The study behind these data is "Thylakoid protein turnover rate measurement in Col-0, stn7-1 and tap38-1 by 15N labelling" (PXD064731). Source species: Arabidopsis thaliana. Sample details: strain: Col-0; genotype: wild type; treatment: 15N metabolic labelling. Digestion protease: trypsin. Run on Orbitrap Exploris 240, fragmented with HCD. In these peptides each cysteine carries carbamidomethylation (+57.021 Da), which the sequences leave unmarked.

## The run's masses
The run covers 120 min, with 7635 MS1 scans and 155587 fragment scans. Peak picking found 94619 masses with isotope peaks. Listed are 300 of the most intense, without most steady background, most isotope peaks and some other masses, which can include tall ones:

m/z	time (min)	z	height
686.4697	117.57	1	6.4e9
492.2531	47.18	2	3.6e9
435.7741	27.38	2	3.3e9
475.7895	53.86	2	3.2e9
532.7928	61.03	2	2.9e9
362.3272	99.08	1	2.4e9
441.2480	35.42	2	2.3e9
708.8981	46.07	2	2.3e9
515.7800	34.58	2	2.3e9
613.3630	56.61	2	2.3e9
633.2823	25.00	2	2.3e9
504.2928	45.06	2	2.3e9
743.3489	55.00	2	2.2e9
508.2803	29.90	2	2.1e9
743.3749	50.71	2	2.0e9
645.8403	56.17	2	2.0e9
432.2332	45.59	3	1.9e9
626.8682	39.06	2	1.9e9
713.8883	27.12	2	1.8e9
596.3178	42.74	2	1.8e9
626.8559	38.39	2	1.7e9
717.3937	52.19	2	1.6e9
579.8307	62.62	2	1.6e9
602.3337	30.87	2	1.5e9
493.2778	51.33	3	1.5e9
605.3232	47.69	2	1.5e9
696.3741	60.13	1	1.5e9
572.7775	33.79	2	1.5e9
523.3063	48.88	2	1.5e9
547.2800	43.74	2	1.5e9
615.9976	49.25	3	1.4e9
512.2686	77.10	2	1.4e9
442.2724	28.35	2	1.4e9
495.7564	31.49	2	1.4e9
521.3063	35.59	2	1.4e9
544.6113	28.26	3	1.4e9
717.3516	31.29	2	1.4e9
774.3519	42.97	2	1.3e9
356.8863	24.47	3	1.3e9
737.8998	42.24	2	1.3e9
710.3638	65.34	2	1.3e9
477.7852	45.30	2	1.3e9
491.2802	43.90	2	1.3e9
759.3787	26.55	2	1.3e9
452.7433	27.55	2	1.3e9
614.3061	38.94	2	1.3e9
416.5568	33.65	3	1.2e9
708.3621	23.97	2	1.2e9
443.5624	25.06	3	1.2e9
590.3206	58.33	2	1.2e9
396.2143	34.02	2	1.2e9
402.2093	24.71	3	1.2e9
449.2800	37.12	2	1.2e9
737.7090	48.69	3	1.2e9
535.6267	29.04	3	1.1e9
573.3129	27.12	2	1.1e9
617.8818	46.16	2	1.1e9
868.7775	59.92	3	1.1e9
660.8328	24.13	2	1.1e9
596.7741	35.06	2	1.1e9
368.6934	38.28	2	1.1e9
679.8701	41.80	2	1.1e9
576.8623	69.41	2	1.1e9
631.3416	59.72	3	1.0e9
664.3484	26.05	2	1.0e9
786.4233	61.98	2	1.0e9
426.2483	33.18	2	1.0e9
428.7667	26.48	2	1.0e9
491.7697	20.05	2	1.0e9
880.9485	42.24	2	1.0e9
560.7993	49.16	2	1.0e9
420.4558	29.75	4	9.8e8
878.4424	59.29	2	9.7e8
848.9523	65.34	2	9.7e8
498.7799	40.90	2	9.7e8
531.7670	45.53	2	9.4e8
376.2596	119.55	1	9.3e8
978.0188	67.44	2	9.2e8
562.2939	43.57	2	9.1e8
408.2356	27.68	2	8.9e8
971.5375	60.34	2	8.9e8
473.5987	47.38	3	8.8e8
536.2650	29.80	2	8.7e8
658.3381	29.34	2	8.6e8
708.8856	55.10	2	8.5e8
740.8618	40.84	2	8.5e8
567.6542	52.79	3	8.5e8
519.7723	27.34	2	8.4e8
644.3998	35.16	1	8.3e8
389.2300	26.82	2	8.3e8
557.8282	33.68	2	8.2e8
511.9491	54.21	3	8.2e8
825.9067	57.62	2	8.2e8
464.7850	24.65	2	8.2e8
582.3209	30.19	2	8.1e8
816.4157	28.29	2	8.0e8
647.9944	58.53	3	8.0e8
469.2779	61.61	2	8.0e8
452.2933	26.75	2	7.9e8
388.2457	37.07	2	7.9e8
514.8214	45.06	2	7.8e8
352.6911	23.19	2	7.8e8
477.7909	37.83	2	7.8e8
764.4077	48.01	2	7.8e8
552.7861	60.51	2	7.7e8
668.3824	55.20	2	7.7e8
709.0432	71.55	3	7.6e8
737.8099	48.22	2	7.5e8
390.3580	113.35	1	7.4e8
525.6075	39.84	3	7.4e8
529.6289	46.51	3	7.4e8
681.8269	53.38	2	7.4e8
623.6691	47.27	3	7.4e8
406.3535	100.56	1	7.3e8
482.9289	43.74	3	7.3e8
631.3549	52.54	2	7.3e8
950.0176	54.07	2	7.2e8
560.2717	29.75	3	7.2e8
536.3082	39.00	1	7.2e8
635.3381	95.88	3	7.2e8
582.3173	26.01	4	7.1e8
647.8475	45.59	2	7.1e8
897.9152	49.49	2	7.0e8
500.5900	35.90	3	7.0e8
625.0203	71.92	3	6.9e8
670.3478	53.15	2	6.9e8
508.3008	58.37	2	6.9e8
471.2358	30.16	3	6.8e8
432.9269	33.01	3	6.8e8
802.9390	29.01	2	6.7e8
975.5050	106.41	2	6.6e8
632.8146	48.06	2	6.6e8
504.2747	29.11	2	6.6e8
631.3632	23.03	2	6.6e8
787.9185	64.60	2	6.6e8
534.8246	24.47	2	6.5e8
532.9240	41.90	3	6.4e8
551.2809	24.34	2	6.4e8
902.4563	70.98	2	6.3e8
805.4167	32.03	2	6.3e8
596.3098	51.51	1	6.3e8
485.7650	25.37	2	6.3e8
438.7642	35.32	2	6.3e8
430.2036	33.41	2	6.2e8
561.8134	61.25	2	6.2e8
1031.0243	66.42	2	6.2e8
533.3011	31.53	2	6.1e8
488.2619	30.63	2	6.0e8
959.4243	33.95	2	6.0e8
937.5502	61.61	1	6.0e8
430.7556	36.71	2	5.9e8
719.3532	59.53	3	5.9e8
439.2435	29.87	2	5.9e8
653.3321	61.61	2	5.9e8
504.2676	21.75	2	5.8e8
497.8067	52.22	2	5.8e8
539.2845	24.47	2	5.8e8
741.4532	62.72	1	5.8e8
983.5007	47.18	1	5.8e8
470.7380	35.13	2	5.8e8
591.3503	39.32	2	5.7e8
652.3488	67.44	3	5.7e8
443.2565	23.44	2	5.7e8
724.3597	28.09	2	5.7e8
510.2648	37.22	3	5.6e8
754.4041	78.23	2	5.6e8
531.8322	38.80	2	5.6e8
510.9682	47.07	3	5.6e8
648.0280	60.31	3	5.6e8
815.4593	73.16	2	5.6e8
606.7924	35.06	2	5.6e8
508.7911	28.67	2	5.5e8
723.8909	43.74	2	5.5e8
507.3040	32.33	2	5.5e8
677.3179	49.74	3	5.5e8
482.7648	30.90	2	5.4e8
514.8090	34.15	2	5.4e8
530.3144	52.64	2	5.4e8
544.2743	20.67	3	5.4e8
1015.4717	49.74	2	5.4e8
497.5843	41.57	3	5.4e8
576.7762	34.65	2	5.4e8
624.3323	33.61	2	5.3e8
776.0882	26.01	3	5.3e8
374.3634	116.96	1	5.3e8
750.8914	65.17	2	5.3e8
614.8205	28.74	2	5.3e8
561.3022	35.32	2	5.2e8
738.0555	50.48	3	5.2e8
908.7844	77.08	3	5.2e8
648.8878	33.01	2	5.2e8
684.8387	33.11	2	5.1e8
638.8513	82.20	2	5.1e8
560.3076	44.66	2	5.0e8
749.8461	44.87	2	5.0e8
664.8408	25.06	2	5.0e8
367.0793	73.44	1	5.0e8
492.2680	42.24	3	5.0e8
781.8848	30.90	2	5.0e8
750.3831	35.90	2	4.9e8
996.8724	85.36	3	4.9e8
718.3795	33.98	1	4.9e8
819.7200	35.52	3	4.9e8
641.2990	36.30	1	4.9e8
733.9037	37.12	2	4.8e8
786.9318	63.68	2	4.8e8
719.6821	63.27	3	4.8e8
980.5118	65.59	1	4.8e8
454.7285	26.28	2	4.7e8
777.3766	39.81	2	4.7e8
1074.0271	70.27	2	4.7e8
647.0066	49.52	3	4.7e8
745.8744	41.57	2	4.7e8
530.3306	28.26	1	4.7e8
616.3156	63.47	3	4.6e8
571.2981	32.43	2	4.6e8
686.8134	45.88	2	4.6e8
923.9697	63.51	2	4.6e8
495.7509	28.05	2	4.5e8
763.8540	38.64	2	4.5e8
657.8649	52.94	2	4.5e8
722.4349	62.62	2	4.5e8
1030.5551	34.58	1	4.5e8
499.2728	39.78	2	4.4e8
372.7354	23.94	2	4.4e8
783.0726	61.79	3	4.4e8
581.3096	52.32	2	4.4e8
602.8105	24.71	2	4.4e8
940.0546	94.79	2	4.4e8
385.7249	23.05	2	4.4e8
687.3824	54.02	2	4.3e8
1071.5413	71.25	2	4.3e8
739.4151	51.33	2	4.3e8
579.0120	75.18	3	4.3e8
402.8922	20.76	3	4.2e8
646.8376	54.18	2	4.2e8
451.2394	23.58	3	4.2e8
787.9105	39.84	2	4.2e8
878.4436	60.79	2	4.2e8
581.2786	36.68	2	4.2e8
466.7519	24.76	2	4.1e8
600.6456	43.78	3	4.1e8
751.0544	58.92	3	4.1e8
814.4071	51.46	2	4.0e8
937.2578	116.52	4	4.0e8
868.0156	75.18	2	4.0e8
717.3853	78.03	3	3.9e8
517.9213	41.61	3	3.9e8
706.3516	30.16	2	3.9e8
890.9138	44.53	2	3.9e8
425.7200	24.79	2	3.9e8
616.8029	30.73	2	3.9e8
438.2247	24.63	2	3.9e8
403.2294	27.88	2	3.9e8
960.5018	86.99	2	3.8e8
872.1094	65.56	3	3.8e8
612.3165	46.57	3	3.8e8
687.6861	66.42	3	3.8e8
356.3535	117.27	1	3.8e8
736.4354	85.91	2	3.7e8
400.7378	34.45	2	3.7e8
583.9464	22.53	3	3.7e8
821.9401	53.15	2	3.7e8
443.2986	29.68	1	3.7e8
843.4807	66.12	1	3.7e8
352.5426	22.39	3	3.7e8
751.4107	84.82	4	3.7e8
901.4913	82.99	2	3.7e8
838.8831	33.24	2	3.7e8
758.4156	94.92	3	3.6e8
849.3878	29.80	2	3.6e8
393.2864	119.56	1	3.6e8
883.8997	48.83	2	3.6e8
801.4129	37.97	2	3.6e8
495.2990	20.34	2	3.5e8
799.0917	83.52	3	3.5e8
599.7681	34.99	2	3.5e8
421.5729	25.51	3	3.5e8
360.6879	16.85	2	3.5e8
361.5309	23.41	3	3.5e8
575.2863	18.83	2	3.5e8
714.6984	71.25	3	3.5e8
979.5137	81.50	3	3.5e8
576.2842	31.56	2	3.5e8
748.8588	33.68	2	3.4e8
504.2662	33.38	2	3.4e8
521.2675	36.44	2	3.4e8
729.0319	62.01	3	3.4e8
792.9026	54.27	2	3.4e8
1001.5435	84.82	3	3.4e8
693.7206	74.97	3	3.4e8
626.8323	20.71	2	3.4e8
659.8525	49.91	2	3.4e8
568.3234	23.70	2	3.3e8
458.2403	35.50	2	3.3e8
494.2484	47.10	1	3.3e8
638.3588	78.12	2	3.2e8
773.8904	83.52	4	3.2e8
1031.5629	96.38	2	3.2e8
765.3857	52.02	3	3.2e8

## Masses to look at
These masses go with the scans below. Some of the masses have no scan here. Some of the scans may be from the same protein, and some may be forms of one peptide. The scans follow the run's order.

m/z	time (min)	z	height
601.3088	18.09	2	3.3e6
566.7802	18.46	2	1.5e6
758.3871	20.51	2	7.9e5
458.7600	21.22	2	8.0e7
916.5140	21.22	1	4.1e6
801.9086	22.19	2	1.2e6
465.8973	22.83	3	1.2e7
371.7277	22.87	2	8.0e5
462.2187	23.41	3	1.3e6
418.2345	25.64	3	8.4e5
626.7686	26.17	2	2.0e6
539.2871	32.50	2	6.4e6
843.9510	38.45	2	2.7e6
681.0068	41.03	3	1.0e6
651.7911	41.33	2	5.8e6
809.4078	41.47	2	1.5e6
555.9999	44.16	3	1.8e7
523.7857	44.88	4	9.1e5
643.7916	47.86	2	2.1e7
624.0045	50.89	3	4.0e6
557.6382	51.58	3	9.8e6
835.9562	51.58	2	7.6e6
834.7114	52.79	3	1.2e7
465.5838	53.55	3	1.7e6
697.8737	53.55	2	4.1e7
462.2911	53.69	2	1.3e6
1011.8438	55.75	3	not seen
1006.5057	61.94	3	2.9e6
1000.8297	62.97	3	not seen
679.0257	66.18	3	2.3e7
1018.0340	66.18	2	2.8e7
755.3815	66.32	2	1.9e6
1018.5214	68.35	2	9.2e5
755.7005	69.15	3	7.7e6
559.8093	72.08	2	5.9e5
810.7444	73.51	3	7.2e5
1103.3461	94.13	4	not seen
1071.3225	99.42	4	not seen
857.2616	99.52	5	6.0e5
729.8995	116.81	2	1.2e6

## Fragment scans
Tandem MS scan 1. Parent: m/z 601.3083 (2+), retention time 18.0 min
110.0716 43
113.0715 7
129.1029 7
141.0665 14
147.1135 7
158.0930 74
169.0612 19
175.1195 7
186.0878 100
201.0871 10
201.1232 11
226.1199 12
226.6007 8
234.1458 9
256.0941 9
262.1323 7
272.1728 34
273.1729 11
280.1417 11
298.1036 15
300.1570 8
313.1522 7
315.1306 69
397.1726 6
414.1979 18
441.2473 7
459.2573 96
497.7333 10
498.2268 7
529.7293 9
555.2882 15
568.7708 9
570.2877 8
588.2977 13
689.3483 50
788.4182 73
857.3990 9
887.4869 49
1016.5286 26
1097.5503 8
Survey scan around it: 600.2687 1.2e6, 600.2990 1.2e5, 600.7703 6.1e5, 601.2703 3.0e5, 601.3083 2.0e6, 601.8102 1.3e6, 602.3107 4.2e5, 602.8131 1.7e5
Top hit: NAEVVTEPQSK
Probability: 0.99
Alternative assignments: none found
Peak assignments:
mz,ion
147.1135,y1
234.1458,y2
459.2573,y4
588.2977,y5
689.3483,y6
788.4182,y7
887.4869,y8
1016.5286,y9
186.0878,b2
315.1306,b3
414.1979,b4
129.1029,y1-H2O
441.2473,y4-H2O
570.2877,y5-H2O
169.0612,b2-NH3
298.1036,b3-NH3
397.1726,b4-NH3
158.0930,a2
201.0871,internal AE
201.1232,internal VT
226.1199,internal PQ
300.1570,internal AEV
313.1522,internal PQS

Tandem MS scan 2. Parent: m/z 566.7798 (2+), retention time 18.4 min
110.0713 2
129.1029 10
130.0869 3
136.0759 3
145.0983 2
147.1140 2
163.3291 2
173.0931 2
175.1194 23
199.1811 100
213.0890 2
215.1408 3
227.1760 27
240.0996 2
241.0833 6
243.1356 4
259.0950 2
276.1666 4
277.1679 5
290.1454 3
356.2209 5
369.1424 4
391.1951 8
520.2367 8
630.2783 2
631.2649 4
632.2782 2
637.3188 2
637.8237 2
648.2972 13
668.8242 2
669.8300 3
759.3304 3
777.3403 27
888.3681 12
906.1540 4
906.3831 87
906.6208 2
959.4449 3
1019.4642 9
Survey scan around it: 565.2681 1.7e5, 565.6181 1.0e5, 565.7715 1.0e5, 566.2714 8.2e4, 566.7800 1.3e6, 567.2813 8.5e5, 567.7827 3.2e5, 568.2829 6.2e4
Top hit: LIEEQETDR
Probability: 0.99
Alternative assignments: none found
Peak assignments:
mz,ion
175.1194,y1
290.1454,y2
391.1951,y3
520.2367,y4
648.2972,y5
777.3403,y6
906.3831,y7
1019.4642,y8
227.1760,b2
356.2209,b3
631.2649,y5-NH3
759.3304,y6-H2O
888.3681,y7-H2O
199.1811,a2
215.1408,internal IE-CO
241.0833,internal EE-H2O
243.1356,internal IE
259.0950,internal EE

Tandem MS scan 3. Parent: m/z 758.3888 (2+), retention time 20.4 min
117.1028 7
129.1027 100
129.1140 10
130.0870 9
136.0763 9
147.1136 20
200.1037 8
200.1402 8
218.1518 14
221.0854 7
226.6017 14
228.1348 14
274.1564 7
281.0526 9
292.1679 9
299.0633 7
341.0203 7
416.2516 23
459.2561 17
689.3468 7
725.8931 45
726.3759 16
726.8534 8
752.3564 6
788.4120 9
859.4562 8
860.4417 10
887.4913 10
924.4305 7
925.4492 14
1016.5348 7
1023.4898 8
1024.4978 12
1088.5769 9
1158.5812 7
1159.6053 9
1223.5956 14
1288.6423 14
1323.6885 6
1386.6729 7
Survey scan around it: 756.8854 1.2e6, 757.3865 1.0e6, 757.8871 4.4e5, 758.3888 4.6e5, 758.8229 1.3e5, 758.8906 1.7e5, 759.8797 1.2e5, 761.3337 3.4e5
Compared with scan 1, this peptide measures about 314.16 Da heavier. Recurring here: that scan's y1, y4, y6, y7, y8 and y9.
Top hit: VQSNAEVVTEPQSK
Probability: 0.99
Alternative assignments: none found
Peak assignments:
mz,ion
147.1136,y1
459.2561,y4
689.3468,y6
788.4120,y7
887.4913,y8
1016.5348,y9
1288.6423,y12
228.1348,b2
129.1027,y1-H2O
130.0870,y1-NH3
200.1402,a2

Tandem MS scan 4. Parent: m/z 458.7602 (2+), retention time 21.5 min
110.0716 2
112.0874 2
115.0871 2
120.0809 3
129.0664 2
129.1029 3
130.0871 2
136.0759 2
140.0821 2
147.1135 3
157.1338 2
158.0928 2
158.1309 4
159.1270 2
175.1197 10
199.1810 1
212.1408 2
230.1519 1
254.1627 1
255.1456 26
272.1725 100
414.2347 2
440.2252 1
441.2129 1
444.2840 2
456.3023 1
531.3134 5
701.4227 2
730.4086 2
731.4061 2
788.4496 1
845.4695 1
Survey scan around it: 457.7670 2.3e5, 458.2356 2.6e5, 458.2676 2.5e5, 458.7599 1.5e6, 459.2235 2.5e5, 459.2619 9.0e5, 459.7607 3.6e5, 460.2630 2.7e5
Top hit: AGSGISPSLK
Probability: 0.90
Alternative assignments: none found
Peak assignments:
mz,ion
147.1135,y1
444.2840,y4
531.3134,y5
701.4227,y7
788.4496,y8
845.4695,y9
129.0664,b2
129.1029,y1-H2O
130.0871,y1-NH3
414.2347,y9-H2O++

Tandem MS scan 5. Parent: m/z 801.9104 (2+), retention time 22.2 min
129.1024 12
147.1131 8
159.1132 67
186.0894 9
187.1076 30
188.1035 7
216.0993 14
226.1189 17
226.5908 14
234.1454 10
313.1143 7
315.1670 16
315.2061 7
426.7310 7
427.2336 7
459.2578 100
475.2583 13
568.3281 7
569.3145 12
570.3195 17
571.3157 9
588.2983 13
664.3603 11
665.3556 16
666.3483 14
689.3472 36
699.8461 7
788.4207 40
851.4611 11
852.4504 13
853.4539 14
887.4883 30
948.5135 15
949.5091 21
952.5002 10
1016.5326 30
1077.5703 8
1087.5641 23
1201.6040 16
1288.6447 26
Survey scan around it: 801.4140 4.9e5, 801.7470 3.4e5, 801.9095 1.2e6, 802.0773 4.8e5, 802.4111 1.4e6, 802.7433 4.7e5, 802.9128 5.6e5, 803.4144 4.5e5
Relative to scan 3, the neutral mass is about 87.04 Da heavier. The peaks in common include scan 3's y1, y4, y6, y7, y8, y9 and y12.
Top hit: SVQSNAEVVTEPQSK
Probability: 0.99
Alternative assignments: none found
Peak assignments:
mz,ion
147.1131,y1
234.1454,y2
459.2578,y4
588.2983,y5
689.3472,y6
788.4207,y7
887.4883,y8
1016.5326,y9
1087.5641,y10
1201.6040,y11
1288.6447,y12
187.1076,b2
315.1670,b3
129.1024,y1-H2O
699.8461,y13-H2O++
159.1132,a2
186.0894,internal NA
188.1035,internal QS-CO
216.0993,internal QS
226.1189,internal PQ

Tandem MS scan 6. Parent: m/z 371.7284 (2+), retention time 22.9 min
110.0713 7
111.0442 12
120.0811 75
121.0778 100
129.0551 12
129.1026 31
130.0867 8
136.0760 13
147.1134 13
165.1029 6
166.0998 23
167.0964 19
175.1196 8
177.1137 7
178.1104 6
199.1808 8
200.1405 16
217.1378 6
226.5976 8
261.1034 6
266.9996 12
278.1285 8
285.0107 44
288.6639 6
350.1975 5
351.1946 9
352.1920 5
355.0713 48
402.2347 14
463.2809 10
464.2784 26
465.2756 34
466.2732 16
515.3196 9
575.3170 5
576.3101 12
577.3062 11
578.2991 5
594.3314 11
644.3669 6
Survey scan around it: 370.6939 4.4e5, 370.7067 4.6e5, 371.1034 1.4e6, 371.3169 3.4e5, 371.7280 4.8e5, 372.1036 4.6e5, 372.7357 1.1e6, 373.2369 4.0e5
Top hit: NLLPSAK
Probability: 0.90
Alternative assignments: none found
Peak assignments:
mz,ion
147.1134,y1
402.2347,y4
515.3196,y5
129.1026,y1-H2O
130.0867,y1-NH3
200.1405,a2

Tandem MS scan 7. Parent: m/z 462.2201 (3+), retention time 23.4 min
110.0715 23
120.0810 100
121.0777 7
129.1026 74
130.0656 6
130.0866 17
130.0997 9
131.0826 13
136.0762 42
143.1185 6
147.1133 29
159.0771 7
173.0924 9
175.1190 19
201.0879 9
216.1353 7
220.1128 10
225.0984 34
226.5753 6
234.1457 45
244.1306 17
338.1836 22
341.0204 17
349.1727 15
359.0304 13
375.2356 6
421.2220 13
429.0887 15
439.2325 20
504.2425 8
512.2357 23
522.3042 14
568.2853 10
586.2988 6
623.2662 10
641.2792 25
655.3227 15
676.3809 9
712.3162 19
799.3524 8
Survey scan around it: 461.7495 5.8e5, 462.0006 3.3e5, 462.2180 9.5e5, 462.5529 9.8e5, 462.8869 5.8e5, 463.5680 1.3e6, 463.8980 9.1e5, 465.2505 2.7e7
Top hit: SHITFSAEYDSK
Probability: 0.99
Alternative assignments: none found
Peak assignments:
mz,ion
147.1133,y1
234.1457,y2
349.1727,y3
512.2357,y4
641.2792,y5
712.3162,y6
799.3524,y7
225.0984,b2
338.1836,b3
439.2325,b4
586.2988,b5
129.1026,y1-H2O
130.0866,y1-NH3
216.1353,y2-H2O
623.2662,y5-H2O
421.2220,b4-H2O
568.2853,b5-H2O
655.3227,b6-H2O
131.0826,internal SA-CO
159.0771,internal SA
173.0924,internal AE-CO
201.0879,internal AE
110.0715,immonium H
120.0810,immonium F
136.0762,immonium Y

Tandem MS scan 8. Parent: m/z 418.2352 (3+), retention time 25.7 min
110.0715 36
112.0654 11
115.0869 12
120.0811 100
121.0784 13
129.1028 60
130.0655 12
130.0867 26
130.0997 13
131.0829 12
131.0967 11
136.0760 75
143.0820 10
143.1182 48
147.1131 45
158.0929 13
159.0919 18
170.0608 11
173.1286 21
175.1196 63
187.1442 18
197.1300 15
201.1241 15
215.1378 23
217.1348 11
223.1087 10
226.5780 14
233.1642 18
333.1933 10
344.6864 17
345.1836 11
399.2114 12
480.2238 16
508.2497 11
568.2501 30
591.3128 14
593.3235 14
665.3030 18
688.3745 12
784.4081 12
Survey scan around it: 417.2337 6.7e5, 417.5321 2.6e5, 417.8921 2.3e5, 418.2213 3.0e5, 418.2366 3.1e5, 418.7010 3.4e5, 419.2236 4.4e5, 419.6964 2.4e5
Top hit: no peptide assigned

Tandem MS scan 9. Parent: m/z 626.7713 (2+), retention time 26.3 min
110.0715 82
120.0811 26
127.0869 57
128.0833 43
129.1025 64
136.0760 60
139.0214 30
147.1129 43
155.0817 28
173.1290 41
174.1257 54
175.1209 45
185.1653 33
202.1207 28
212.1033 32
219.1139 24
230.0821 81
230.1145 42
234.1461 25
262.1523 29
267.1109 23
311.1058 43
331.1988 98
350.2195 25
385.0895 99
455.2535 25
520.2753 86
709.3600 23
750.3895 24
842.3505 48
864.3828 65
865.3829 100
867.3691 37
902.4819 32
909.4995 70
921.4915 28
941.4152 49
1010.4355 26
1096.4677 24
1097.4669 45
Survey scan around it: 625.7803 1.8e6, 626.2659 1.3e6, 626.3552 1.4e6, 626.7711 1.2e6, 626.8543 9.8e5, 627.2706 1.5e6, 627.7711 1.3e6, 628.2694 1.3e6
Top hit: unidentified

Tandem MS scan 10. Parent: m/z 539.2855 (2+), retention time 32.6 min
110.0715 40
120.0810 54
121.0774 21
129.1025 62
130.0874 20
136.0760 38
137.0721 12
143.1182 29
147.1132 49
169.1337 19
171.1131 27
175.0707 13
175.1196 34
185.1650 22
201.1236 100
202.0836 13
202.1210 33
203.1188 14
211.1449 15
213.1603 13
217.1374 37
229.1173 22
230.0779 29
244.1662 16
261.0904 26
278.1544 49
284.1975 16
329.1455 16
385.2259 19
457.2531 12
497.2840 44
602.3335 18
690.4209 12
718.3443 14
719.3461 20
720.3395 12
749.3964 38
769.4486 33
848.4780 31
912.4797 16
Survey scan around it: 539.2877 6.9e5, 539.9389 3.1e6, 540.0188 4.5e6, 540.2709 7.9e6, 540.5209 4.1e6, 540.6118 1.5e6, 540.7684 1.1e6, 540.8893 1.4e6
Top hit: DSNATVVLMK
Probability: 0.90
Alternative assignments: none found
Peak assignments:
mz,ion
147.1132,y1
278.1544,y2
690.4209,y6
129.1025,y1-H2O
130.0874,y1-NH3
175.0707,a2

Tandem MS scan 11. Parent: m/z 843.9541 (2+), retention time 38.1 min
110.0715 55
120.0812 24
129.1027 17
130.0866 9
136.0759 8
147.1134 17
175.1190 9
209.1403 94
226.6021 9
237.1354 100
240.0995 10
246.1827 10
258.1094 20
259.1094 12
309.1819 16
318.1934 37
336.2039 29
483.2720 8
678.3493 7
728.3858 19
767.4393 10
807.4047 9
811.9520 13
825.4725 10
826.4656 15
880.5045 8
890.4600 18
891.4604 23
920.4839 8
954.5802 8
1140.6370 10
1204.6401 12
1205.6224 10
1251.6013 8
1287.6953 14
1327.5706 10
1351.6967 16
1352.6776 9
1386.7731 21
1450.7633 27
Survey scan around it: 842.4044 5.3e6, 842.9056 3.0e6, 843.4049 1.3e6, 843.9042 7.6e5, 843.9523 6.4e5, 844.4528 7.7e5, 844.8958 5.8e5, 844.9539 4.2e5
Top hit: HVVFGQVIEGM[Oxidation]EVVK
Probability: 0.99
Alternative assignments: none found
Peak assignments:
mz,ion
147.1134,y1
246.1827,y2
678.3493,y6
807.4047,y7
920.4839,y8
1204.6401,y11
1351.6967,y12
1450.7633,y13
237.1354,b2
336.2039,b3
483.2720,b4
880.5045,b8
129.1027,y1-H2O
130.0866,y1-NH3
1140.6370,y11-CH4SO
1287.6953,y12-CH4SO
1386.7731,y13-CH4SO
318.1934,b3-H2O
209.1403,a2
811.9520,precursor-CH4SO++
110.0715,immonium H
120.0812,immonium F

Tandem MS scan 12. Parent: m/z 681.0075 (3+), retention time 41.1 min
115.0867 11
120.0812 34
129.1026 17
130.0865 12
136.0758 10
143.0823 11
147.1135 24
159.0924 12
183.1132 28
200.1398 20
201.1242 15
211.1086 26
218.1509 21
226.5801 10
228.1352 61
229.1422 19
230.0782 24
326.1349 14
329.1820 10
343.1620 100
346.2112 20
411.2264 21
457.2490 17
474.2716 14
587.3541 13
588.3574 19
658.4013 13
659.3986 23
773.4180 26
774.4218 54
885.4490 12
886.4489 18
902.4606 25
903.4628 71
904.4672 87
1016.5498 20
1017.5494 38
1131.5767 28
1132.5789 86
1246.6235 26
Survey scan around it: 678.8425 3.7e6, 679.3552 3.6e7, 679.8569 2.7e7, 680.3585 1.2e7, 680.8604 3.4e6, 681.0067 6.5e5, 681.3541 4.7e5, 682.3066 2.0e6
Top hit: AAAECAQIALGHCSLLEAR
Probability: 0.50
Alternative assignments: AGRSQLAEGQAGERPPECK (0.15)
Peak assignments (best match):
mz,ion
143.0823,b2
343.1620,b4
115.0867,a2

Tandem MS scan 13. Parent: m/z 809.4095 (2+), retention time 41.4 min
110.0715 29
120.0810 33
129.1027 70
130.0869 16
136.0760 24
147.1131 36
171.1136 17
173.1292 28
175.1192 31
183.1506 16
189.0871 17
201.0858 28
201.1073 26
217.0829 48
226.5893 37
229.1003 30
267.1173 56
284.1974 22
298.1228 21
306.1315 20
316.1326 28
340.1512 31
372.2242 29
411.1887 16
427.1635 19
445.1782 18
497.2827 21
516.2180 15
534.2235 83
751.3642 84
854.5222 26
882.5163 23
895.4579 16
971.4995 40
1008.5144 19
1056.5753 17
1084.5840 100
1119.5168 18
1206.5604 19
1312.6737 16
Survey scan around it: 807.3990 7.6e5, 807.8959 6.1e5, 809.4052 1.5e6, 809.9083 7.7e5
Top hit: KVVIADCGQLPMSEA
Probability: 0.60
Alternative assignments: none found
Peak assignments:
mz,ion
306.1315,y3
534.2235,y5
971.4995,b9
1084.5840,b10
1312.6737,b12
201.0858,y2-H2O
516.2180,y5-H2O
284.1974,internal VIA
298.1228,internal PMS-H2O
316.1326,internal PMS
445.1782,internal PMSE

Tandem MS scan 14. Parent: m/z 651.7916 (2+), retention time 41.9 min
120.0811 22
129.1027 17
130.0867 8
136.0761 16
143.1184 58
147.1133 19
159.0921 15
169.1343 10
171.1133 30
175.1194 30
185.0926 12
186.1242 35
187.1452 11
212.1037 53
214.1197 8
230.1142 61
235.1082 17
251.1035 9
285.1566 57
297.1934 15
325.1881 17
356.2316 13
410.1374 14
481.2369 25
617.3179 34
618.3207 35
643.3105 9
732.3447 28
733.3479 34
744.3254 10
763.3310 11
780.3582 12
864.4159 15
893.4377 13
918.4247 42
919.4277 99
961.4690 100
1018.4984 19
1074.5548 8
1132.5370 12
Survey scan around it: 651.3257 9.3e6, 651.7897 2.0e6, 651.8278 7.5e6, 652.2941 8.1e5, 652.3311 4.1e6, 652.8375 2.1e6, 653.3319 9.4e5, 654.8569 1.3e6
Top hit: DFM[Oxidation]IQGGDFEK
Probability: 0.90
Alternative assignments: none found
Peak assignments:
mz,ion
147.1133,y1
780.3582,y7
893.4377,y8
410.1374,b3
129.1027,y1-H2O
130.0867,y1-NH3
763.3310,y7-NH3
235.1082,a2
120.0811,immonium F

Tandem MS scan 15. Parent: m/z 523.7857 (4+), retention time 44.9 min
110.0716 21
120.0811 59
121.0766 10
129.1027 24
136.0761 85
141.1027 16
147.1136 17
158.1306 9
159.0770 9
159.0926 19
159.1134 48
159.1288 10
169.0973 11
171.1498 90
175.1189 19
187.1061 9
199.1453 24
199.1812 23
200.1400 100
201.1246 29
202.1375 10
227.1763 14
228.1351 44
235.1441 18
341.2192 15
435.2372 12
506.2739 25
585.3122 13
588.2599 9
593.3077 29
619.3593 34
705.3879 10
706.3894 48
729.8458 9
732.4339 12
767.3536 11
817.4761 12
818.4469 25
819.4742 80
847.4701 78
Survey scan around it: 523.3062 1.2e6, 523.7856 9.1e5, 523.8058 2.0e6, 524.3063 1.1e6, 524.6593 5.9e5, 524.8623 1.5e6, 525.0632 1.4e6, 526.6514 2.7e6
Top hit: SVQLSNLHTATELLSHSVR
Probability: 0.60
Alternative assignments: none found
Peak assignments:
mz,ion
175.1189,y1
585.3122,y5
187.1061,b2
169.0973,b2-H2O
159.1134,a2
110.0716,immonium H

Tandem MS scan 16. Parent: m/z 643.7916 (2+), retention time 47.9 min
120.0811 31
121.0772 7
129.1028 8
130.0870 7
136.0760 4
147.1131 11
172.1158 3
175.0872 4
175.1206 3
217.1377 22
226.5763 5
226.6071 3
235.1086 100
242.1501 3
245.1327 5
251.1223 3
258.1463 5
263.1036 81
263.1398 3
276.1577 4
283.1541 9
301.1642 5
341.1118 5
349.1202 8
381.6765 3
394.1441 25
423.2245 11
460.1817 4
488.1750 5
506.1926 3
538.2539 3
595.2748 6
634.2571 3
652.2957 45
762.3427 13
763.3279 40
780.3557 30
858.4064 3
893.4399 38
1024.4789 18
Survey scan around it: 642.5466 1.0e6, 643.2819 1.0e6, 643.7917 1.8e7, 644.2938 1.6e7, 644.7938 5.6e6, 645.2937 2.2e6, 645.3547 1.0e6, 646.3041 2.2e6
Against scan 14, this peptide measures about 16.00 Da lighter. Recurring here: scan 14's y1, y7 and y8. Shifted by that mass: that scan's b3 to 394.1441.
Top hit: DFMIQGGDFEK
Probability: 0.99
Alternative assignments: none found
Peak assignments:
mz,ion
147.1131,y1
276.1577,y2
423.2245,y3
538.2539,y4
595.2748,y5
652.2957,y6
780.3557,y7
893.4399,y8
1024.4789,y9
263.1036,b2
394.1441,b3
129.1028,y1-H2O
130.0870,y1-NH3
258.1463,y2-H2O
762.3427,y7-H2O
763.3279,y7-NH3
381.6765,y7-H2O++
235.1086,a2
217.1377,internal MI-CO
242.1501,internal IQ
245.1327,internal MI
120.0811,immonium F

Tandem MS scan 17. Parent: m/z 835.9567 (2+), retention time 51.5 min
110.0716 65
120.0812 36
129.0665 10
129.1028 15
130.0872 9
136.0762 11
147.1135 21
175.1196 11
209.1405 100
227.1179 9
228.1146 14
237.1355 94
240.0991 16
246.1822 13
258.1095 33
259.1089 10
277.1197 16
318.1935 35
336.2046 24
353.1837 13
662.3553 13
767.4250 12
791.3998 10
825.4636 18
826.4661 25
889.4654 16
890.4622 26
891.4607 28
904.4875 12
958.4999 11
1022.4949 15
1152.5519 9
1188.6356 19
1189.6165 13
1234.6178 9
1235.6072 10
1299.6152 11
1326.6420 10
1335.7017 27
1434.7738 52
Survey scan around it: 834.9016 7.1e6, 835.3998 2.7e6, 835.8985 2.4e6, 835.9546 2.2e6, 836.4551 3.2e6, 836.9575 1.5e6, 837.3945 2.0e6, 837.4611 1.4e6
Compared with scan 11, this peptide measures about 15.99 Da lighter. Shared peaks include that scan's b2, b3, y1 and y2. Shifted by that mass: that scan's y6 to 662.3553, y7 to 791.3998, y8 to 904.4875, y11 to 1188.6356, y12 to 1335.7017.
Top hit: HVVFGQVIEGMEVVK
Probability: 0.99
Alternative assignments: none found
Peak assignments:
mz,ion
147.1135,y1
246.1822,y2
662.3553,y6
791.3998,y7
904.4875,y8
1188.6356,y11
1335.7017,y12
1434.7738,y13
237.1355,b2
336.2046,b3
767.4250,b7
129.1028,y1-H2O
130.0872,y1-NH3
318.1935,b3-H2O
209.1405,a2
110.0716,immonium H
120.0812,immonium F

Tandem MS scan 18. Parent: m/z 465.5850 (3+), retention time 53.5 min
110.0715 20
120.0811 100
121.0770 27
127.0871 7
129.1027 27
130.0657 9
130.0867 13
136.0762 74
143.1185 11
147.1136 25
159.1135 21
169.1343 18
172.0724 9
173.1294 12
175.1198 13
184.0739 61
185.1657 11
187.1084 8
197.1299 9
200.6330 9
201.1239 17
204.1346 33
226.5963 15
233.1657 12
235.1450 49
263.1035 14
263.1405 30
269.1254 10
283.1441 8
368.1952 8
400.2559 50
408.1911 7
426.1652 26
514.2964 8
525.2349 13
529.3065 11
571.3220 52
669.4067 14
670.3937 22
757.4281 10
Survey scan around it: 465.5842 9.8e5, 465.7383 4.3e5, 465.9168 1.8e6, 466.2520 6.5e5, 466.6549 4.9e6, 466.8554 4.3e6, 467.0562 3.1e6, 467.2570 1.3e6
Top hit: VYFDISVGNPVGK
Probability: 0.99
Alternative assignments: none found
Peak assignments:
mz,ion
147.1136,y1
204.1346,y2
400.2559,y4
200.6330,y4++
514.2964,y5
571.3220,y6
670.3937,y7
757.4281,y8
263.1405,b2
525.2349,b4
129.1027,y1-H2O
130.0867,y1-NH3
187.1084,y2-NH3
235.1450,a2
169.1343,internal PV-CO
172.0724,internal GN
173.1294,internal IS-CO
197.1299,internal PV
201.1239,internal IS
263.1035,internal FD
269.1254,internal GNP
368.1952,internal VGNP
426.1652,internal YFD
120.0811,immonium F
136.0762,immonium Y

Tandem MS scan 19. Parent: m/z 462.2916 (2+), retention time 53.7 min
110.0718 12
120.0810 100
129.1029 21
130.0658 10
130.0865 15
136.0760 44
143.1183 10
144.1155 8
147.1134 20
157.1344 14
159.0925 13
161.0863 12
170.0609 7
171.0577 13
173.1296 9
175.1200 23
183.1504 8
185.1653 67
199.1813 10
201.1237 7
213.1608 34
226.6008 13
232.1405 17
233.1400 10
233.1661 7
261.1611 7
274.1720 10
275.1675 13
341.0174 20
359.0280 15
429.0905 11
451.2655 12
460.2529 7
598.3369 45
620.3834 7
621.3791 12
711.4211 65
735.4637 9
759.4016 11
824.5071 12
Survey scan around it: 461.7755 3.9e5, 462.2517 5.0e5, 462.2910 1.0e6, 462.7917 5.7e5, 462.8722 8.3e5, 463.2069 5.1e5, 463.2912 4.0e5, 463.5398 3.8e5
Top hit: VLIFYIR
Probability: 0.40
Alternative assignments: VLLFYLR (0.40); VLLIYFR (0.15)
Peak assignments (best match):
mz,ion
175.1200,y1
451.2655,y3
598.3369,y4
711.4211,y5
824.5071,y6
213.1608,b2
185.1653,a2
233.1661,internal IF-CO
261.1611,internal IF
120.0810,immonium F
136.0760,immonium Y

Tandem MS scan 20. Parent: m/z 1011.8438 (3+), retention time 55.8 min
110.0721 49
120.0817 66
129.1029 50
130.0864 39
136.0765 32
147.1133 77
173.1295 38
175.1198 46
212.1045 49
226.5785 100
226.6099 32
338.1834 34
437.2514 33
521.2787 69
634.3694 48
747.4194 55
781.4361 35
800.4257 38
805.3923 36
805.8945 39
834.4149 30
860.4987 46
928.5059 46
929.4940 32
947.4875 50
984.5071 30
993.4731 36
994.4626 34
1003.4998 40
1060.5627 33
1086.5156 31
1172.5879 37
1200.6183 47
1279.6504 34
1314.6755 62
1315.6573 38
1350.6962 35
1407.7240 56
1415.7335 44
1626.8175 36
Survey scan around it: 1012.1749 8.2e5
Top hit: LSHVGPGVLSM[Oxidation]ANAGPNTNGSQFFICTIK
Probability: 0.99
Alternative assignments: none found
Peak assignments:
mz,ion
147.1133,y1
521.2787,y4
634.3694,y5
781.4361,y6
928.5059,y7
1200.6183,y10
1314.6755,y11
1415.7335,y12
1626.8175,y14
338.1834,b3
437.2514,b4
747.4194,b8
860.4987,b9
1279.6504,b13
1350.6962,b14
1407.7240,b15
129.1029,y1-H2O
130.0864,y1-NH3
805.3923,y14-NH3++
173.1295,a2
212.1045,internal PN
110.0721,immonium H
120.0817,immonium F
805.8945,y14-NH3++ isotope

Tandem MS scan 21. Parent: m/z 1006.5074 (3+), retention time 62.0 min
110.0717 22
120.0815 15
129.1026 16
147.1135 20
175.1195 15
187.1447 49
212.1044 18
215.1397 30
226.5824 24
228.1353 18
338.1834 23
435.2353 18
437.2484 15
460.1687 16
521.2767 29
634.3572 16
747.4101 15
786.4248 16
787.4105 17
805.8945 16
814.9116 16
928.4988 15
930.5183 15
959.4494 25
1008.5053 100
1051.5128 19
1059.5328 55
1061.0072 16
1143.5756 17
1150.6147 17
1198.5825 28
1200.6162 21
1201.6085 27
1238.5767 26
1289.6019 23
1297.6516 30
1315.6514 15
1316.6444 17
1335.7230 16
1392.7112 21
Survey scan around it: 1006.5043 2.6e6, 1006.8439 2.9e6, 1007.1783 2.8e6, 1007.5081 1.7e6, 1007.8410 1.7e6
Against scan 20, this peptide measures about 16.01 Da lighter. Shared peaks include scan 20's b3, b4, b8, y1, y4, y5, y7 and y10.
Top hit: LSHVGPGVLSMANAGPNTNGSQFFICTIK
Probability: 0.90
Alternative assignments: none found
Peak assignments:
mz,ion
147.1135,y1
521.2767,y4
634.3572,y5
928.4988,y7
1143.5756,y9
1200.6162,y10
338.1834,b3
437.2484,b4
747.4101,b8
129.1026,y1-H2O
212.1044,internal GPG
110.0717,immonium H
120.0815,immonium F

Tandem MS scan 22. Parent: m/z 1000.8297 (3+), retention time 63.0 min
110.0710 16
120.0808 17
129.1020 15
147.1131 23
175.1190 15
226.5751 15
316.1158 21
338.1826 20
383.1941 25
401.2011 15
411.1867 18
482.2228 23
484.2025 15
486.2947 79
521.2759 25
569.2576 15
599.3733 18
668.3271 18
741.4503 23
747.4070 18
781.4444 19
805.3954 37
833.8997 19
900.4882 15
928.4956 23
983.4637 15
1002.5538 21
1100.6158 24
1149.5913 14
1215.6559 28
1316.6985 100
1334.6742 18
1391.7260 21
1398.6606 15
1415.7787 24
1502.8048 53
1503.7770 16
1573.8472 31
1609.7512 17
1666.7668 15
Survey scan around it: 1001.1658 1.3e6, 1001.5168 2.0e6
Top hit: LSHVGPGVLSMANAGPNTN[Ammonia-loss]GSQFFICTIK
Probability: 0.25
Alternative assignments: LSHVGPGVLSMANAGPN[Ammonia-loss]TNGSQFFICTIK (0.10)
Peak assignments (best match):
mz,ion
147.1131,y1
521.2759,y4
928.4956,y7
1398.6606,y12
1609.7512,y14
805.3954,y14++
1666.7668,y15
833.8997,y15++
338.1826,b3
747.4070,b8
1149.5913,b12
1334.6742,b14
1391.7260,b15
129.1020,y1-H2O
1316.6985,b14-H2O
110.0710,immonium H
120.0808,immonium F

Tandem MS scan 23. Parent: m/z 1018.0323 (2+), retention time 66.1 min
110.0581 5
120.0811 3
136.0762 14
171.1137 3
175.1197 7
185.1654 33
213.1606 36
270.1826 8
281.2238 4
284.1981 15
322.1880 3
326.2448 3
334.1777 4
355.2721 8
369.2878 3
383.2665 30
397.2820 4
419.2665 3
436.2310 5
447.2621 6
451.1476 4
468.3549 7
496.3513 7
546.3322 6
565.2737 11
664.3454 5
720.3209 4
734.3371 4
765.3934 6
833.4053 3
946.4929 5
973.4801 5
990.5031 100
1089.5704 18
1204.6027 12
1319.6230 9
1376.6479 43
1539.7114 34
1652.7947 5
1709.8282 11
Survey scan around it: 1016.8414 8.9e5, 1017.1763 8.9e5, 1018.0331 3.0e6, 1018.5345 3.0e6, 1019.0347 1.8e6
Top hit: IVIGLYGDDVPQTVENFR
Probability: 0.99
Alternative assignments: none found
Peak assignments:
mz,ion
175.1197,y1
322.1880,y2
436.2310,y3
565.2737,y4
664.3454,y5
765.3934,y6
990.5031,y8
1089.5704,y9
1204.6027,y10
1319.6230,y11
1376.6479,y12
1539.7114,y13
1652.7947,y14
1709.8282,y15
213.1606,b2
326.2448,b3
383.2665,b4
496.3513,b5
946.4929,b9
973.4801,y8-NH3
185.1654,a2
355.2721,a4
468.3549,a5
171.1137,internal IG
270.1826,internal VIG
284.1981,internal IGL
334.1777,internal GLY
447.2621,internal IGLY
451.1476,internal YGDD
120.0811,immonium F
136.0762,immonium Y

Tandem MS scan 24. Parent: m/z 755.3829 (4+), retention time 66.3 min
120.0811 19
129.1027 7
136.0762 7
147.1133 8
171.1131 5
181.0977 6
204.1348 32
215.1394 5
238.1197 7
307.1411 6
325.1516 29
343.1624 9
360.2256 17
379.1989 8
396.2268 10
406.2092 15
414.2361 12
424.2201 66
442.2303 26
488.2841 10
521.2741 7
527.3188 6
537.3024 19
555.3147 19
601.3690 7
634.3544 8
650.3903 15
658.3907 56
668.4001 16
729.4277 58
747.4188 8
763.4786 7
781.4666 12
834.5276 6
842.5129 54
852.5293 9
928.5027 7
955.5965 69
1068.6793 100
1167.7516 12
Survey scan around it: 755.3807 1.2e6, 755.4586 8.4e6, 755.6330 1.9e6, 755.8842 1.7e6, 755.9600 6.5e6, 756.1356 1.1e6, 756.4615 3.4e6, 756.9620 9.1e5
Top hit: LSHVGPGVLSMANAGPNTNGSQFFICTIK as its M+1 isotope
Probability: 0.25
Alternative assignments: LSHVGPGVLSMANAGPNTN[Deamidated]GSQFFICTIK (0.20); LSHVGPGVLSMAN[Deamidated]AGPNTNGSQFFICTIK (0.05)
Peak assignments (best match):
mz,ion
147.1133,y1
521.2741,y4
634.3544,y5
928.5027,y7
747.4188,b8
129.1027,y1-H2O
120.0811,immonium F

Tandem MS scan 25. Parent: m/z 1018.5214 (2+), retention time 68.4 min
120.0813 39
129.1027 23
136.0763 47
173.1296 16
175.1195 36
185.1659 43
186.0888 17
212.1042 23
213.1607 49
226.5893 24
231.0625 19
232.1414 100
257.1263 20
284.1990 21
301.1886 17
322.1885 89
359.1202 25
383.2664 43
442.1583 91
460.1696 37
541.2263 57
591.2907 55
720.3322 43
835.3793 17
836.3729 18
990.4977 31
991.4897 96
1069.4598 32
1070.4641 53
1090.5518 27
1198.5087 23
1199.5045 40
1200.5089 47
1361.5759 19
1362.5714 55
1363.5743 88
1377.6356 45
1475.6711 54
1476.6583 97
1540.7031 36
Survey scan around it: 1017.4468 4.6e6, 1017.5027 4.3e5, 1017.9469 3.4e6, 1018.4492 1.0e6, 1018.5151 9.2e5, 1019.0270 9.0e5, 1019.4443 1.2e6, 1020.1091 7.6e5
Relative to scan 23, this peptide measures about 0.98 Da heavier. Recurring here: scan 23's b2, b4, y1 and y2. Shifted by that mass: that scan's y8 to 991.4897, y9 to 1090.5518, y12 to 1377.6356, y13 to 1540.7031.
Top hit: IVIGLYGDDVPQTVEN[Deamidated]FR
Probability: 0.80
Alternative assignments: IVIGLYGDDVPQ[Deamidated]TVENFR (0.05)
Peak assignments (best match):
mz,ion
175.1195,y1
322.1885,y2
991.4897,y8
1090.5518,y9
1377.6356,y12
1540.7031,y13
213.1607,b2
383.2664,b4
185.1659,a2
284.1990,internal IGL
120.0813,immonium F
136.0763,immonium Y

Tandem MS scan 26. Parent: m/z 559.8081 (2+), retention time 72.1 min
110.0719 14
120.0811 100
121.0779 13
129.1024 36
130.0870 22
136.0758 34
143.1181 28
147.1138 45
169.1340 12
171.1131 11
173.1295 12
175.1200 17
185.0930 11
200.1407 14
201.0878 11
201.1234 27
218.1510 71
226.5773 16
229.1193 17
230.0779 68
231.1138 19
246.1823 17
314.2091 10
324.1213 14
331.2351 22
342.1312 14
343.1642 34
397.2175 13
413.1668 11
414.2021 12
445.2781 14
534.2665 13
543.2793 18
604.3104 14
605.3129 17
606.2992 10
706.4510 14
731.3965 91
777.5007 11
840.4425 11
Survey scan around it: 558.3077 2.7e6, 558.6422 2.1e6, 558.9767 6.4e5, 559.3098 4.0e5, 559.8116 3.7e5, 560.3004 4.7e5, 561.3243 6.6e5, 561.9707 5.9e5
Top hit: [Gln->pyro-Glu]-QTEAFSLLVK
Probability: 0.60
Alternative assignments: none found
Peak assignments:
mz,ion
147.1138,y1
246.1823,y2
706.4510,y6
777.5007,y7
342.1312,b3
413.1668,b4
129.1024,y1-H2O
130.0870,y1-NH3
324.1213,b3-H2O
185.0930,a2
314.2091,internal SLL
120.0811,immonium F

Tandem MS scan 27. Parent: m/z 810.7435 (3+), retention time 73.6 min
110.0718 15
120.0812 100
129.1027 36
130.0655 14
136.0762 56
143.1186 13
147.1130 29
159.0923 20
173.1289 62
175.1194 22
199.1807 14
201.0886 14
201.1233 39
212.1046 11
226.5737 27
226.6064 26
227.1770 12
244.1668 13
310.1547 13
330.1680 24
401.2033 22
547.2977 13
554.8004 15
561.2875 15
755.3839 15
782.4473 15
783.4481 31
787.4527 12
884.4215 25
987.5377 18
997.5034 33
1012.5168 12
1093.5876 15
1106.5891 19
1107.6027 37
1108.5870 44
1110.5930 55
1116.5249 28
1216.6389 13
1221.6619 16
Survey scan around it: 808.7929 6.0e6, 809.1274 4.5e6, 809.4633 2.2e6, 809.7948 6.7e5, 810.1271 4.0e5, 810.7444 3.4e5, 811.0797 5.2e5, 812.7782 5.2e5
Top hit: SLEALIFDCDGVILESENLHR
Probability: 0.90
Alternative assignments: none found
Peak assignments:
mz,ion
175.1194,y1
755.3839,y6
884.4215,y7
997.5034,y8
1110.5930,y9
201.1233,b2
330.1680,b3
401.2033,b4
173.1289,a2
199.1807,internal LI-CO
201.0886,internal EA
227.1770,internal LI
110.0718,immonium H
120.0812,immonium F
Likely also present: KETNLCLAADVGTAAELLDIADK, 3+, precursor 811.08. Ions: y1 147.1130, y5 561.2875, y7 787.4527, y9 987.5377, y12 1216.6389

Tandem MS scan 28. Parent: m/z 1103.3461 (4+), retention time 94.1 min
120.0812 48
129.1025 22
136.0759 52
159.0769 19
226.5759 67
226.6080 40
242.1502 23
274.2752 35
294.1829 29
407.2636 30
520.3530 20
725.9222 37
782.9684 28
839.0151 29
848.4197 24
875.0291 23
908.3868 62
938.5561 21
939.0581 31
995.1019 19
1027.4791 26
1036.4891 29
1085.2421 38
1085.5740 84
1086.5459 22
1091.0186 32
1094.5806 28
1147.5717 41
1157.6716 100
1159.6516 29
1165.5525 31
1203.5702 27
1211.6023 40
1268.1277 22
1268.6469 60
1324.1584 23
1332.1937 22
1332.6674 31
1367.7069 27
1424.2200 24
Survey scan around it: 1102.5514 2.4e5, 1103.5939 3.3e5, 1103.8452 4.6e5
Top hit: KKLDPLEAYVPPVILAQLQIQDLEGFLNVEKPEFEACR
Probability: 0.90
Alternative assignments: none found
Peak assignments:
mz,ion
908.3868,y7
1036.4891,y8
1165.5525,y9
848.4197,y14++
1091.0186,y18++
1147.5717,y19++
1211.6023,y20++
1268.1277,y21++
1332.1937,y22++
1367.7069,y23++
1424.2200,y24++
1085.2421,y28+++
129.1025,b2++
1157.6716,b10
725.9222,b13++
839.0151,b15++
938.5561,b17++
995.1019,b18++
242.1502,internal QL
294.1829,internal VPP
520.3530,internal PPVIL
120.0812,immonium F
136.0759,immonium Y
939.0581,b17++ isotope
1085.5740,y28+++ isotope

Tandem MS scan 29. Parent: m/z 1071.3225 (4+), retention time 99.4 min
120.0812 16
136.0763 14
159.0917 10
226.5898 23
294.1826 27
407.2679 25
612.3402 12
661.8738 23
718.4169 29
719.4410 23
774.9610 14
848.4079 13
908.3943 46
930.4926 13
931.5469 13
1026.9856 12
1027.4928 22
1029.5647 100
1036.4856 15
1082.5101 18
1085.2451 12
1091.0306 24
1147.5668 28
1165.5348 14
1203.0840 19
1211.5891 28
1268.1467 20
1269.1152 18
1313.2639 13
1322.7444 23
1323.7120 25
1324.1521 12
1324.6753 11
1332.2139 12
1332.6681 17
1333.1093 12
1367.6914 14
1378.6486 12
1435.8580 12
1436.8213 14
Compared with scan 28, this peptide measures about 128.09 Da lighter. The peaks in common include scan 28's y9, y14++, y18++, y19++, y20++, y21++, y23++ and y28+++. Shifted by that mass, divided by the ion's charge: that scan's b10 to 1029.5647 (b9 here), b13++ to 661.8738 (b12++ here), b15++ to 774.9610 (b14++ here).
Top hit: KLDPLEAYVPPVILAQLQIQDLEGFLNVEKPEFEACR
Probability: 0.90
Alternative assignments: none found
Peak assignments:
mz,ion
908.3943,y7
1036.4856,y8
1165.5348,y9
1378.6486,y11
848.4079,y14++
1026.9856,y17++
1091.0306,y18++
1147.5668,y19++
1211.5891,y20++
1268.1467,y21++
1367.6914,y23++
1085.2451,y28+++
930.4926,b8
1029.5647,b9
612.3402,b11++
1322.7444,b12
661.8738,b12++
718.4169,b13++
774.9610,b14++
1082.5101,y18-NH3++
1203.0840,y20-NH3++
294.1826,internal VPP
407.2679,internal PPVI
120.0812,immonium F
136.0763,immonium Y
1027.4928,y17++ isotope

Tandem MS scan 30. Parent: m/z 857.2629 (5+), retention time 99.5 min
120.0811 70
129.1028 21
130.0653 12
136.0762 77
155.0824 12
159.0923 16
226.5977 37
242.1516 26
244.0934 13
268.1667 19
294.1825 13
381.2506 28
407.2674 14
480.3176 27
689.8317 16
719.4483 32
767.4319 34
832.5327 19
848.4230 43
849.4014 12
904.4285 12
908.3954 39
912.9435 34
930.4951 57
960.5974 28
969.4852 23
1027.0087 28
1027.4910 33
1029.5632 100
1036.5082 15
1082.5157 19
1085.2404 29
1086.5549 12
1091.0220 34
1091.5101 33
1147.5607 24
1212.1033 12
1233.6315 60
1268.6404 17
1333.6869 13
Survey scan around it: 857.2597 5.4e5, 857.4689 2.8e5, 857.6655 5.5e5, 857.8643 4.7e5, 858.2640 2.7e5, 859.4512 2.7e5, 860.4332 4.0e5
Same neutral mass as scan 29, at another charge and at about the same time. The peaks in common include that scan's b9, y7, y8, y14++, y17++, y18++, y19++ and y28+++.
Top hit: KLDPLEAYVPPVILAQLQIQDLEGFLNVEKPEFEACR
Probability: 0.90
Alternative assignments: none found
Peak assignments:
mz,ion
908.3954,y7
1036.5082,y8
689.8317,y11++
848.4230,y14++
912.9435,y15++
969.4852,y16++
1027.0087,y17++
1091.0220,y18++
1147.5607,y19++
1085.2404,y28+++
767.4319,b7
930.4951,b8
1029.5632,b9
904.4285,y15-NH3++
1082.5157,y18-NH3++
242.1516,internal QL
244.0934,internal QD
294.1825,internal VPP
407.2674,internal PPVI
120.0811,immonium F
136.0762,immonium Y

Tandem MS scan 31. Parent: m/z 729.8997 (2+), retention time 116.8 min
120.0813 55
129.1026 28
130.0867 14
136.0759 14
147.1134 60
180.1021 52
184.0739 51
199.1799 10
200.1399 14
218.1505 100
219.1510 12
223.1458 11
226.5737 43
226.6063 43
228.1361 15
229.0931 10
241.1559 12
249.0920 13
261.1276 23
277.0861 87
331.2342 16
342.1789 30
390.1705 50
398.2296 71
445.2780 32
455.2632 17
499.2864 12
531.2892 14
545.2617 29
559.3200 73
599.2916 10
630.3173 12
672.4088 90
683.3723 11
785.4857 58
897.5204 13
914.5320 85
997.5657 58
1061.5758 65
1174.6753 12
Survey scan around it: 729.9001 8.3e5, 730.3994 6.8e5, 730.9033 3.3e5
Top hit: QLSSEEIARNIAK
Probability: 0.99
Alternative assignments: none found
Peak assignments:
mz,ion
147.1134,y1
218.1505,y2
331.2342,y3
445.2780,y4
672.4088,y6
785.4857,y7
914.5320,y8
545.2617,b5
129.1026,y1-H2O
130.0867,y1-NH3
200.1399,y2-H2O
897.5204,y8-NH3

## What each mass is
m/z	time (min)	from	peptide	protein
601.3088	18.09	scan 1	NAEVVTEPQSK	PNSL5
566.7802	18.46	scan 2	LIEEQETDR	PNSL5
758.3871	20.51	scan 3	VQSNAEVVTEPQSK	PNSL5
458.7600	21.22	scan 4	AGSGISPSLK	hypothetical protein (A0A7G2E9B1)
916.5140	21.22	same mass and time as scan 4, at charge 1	AGSGISPSLK	hypothetical protein (A0A7G2E9B1)
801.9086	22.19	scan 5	SVQSNAEVVTEPQSK	PNSL5
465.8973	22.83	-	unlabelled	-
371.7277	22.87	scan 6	NLLPSAK	VDAC4
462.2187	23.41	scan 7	SHITFSAEYDSK	VDAC4
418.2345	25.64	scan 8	unlabelled	-
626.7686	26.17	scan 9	unlabelled	-
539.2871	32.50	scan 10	DSNATVVLMK	hypothetical protein (A0A178VTP7)
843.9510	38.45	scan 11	HVVFGQVIEGM[Oxidation]EVVK	PNSL5
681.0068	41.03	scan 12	AAAECAQIALGHCSLLEAR (only a guess)	EXO84B, if the peptide is right
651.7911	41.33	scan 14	DFM[Oxidation]IQGGDFEK	PNSL5
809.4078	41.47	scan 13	KVVIADCGQLPMSEA (uncertain)	PNSL5, if the peptide is right
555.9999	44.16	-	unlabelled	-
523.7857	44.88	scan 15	SVQLSNLHTATELLSHSVR (uncertain)	COG5, if the peptide is right
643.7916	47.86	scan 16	DFMIQGGDFEK	PNSL5
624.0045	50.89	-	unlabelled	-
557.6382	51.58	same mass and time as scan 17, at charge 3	HVVFGQVIEGMEVVK	PNSL5
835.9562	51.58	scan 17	HVVFGQVIEGMEVVK	PNSL5
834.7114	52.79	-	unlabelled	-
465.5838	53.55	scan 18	VYFDISVGNPVGK	PNSL5
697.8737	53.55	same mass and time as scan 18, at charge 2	VYFDISVGNPVGK	PNSL5
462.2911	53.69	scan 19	VLIFYIR (I or L uncertain)	COG5 (or a close relative)
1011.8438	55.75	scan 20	LSHVGPGVLSM[Oxidation]ANAGPNTNGSQFFICTIK	PNSL5
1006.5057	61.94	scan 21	LSHVGPGVLSMANAGPNTNGSQFFICTIK	PNSL5
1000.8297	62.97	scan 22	LSHVGPGVLSMANAGPNTN[Ammonia-loss]GSQFFICTIK (only a guess)	PNSL5, if the peptide is right
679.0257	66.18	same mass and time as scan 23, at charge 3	IVIGLYGDDVPQTVENFR	PNSL5
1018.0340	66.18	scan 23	IVIGLYGDDVPQTVENFR	PNSL5
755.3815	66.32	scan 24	LSHVGPGVLSMANAGPNTNGSQFFICTIK as its M+1 isotope (only a guess)	PNSL5, if the peptide is right
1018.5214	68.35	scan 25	IVIGLYGDDVPQTVEN[Deamidated]FR (site uncertain)	PNSL5
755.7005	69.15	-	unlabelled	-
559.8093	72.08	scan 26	[Gln->pyro-Glu]-QTEAFSLLVK (uncertain)	EXO84B, if the peptide is right
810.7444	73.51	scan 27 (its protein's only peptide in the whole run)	SLEALIFDCDGVILESENLHR	At4g39970 (rests on one peptide)
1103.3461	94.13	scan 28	KKLDPLEAYVPPVILAQLQIQDLEGFLNVEKPEFEACR	hypothetical protein (A0A178VTP7)
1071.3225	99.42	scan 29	KLDPLEAYVPPVILAQLQIQDLEGFLNVEKPEFEACR	hypothetical protein (A0A178VTP7)
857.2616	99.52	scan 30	KLDPLEAYVPPVILAQLQIQDLEGFLNVEKPEFEACR	hypothetical protein (A0A178VTP7)
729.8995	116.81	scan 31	QLSSEEIARNIAK	tRNA (guanine(10)-N(2))-methyltransferase (A0A5S9XFT6)

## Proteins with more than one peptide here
- Scans 1, 2, 3, 5, 11, 14, 16, 17, 18, 20, 21, 23 and 25: 9 peptides of Photosynthetic NDH subunit of lumenal location 5, chloroplastic (PNSL5, Q9ASS6). These scans cover residues 73-87, 92-104, 109-126, 148-158, 179-207 and 215-238 of its 259 residues. Scans 13, 22 and 24 may belong here too.
- Scans 6 and 7: 2 peptides of Mitochondrial outer membrane protein porin 4 (VDAC4, Q9FKM2). These scans cover residues 85-91 and 247-258 of its 274 residues.
- Scans 10, 28, 29 and 30: 3 peptides of hypothetical protein (AXX17_At2g22160, A0A178VTP7). These scans cover residues 71-108 and 164-173 of its 230 residues.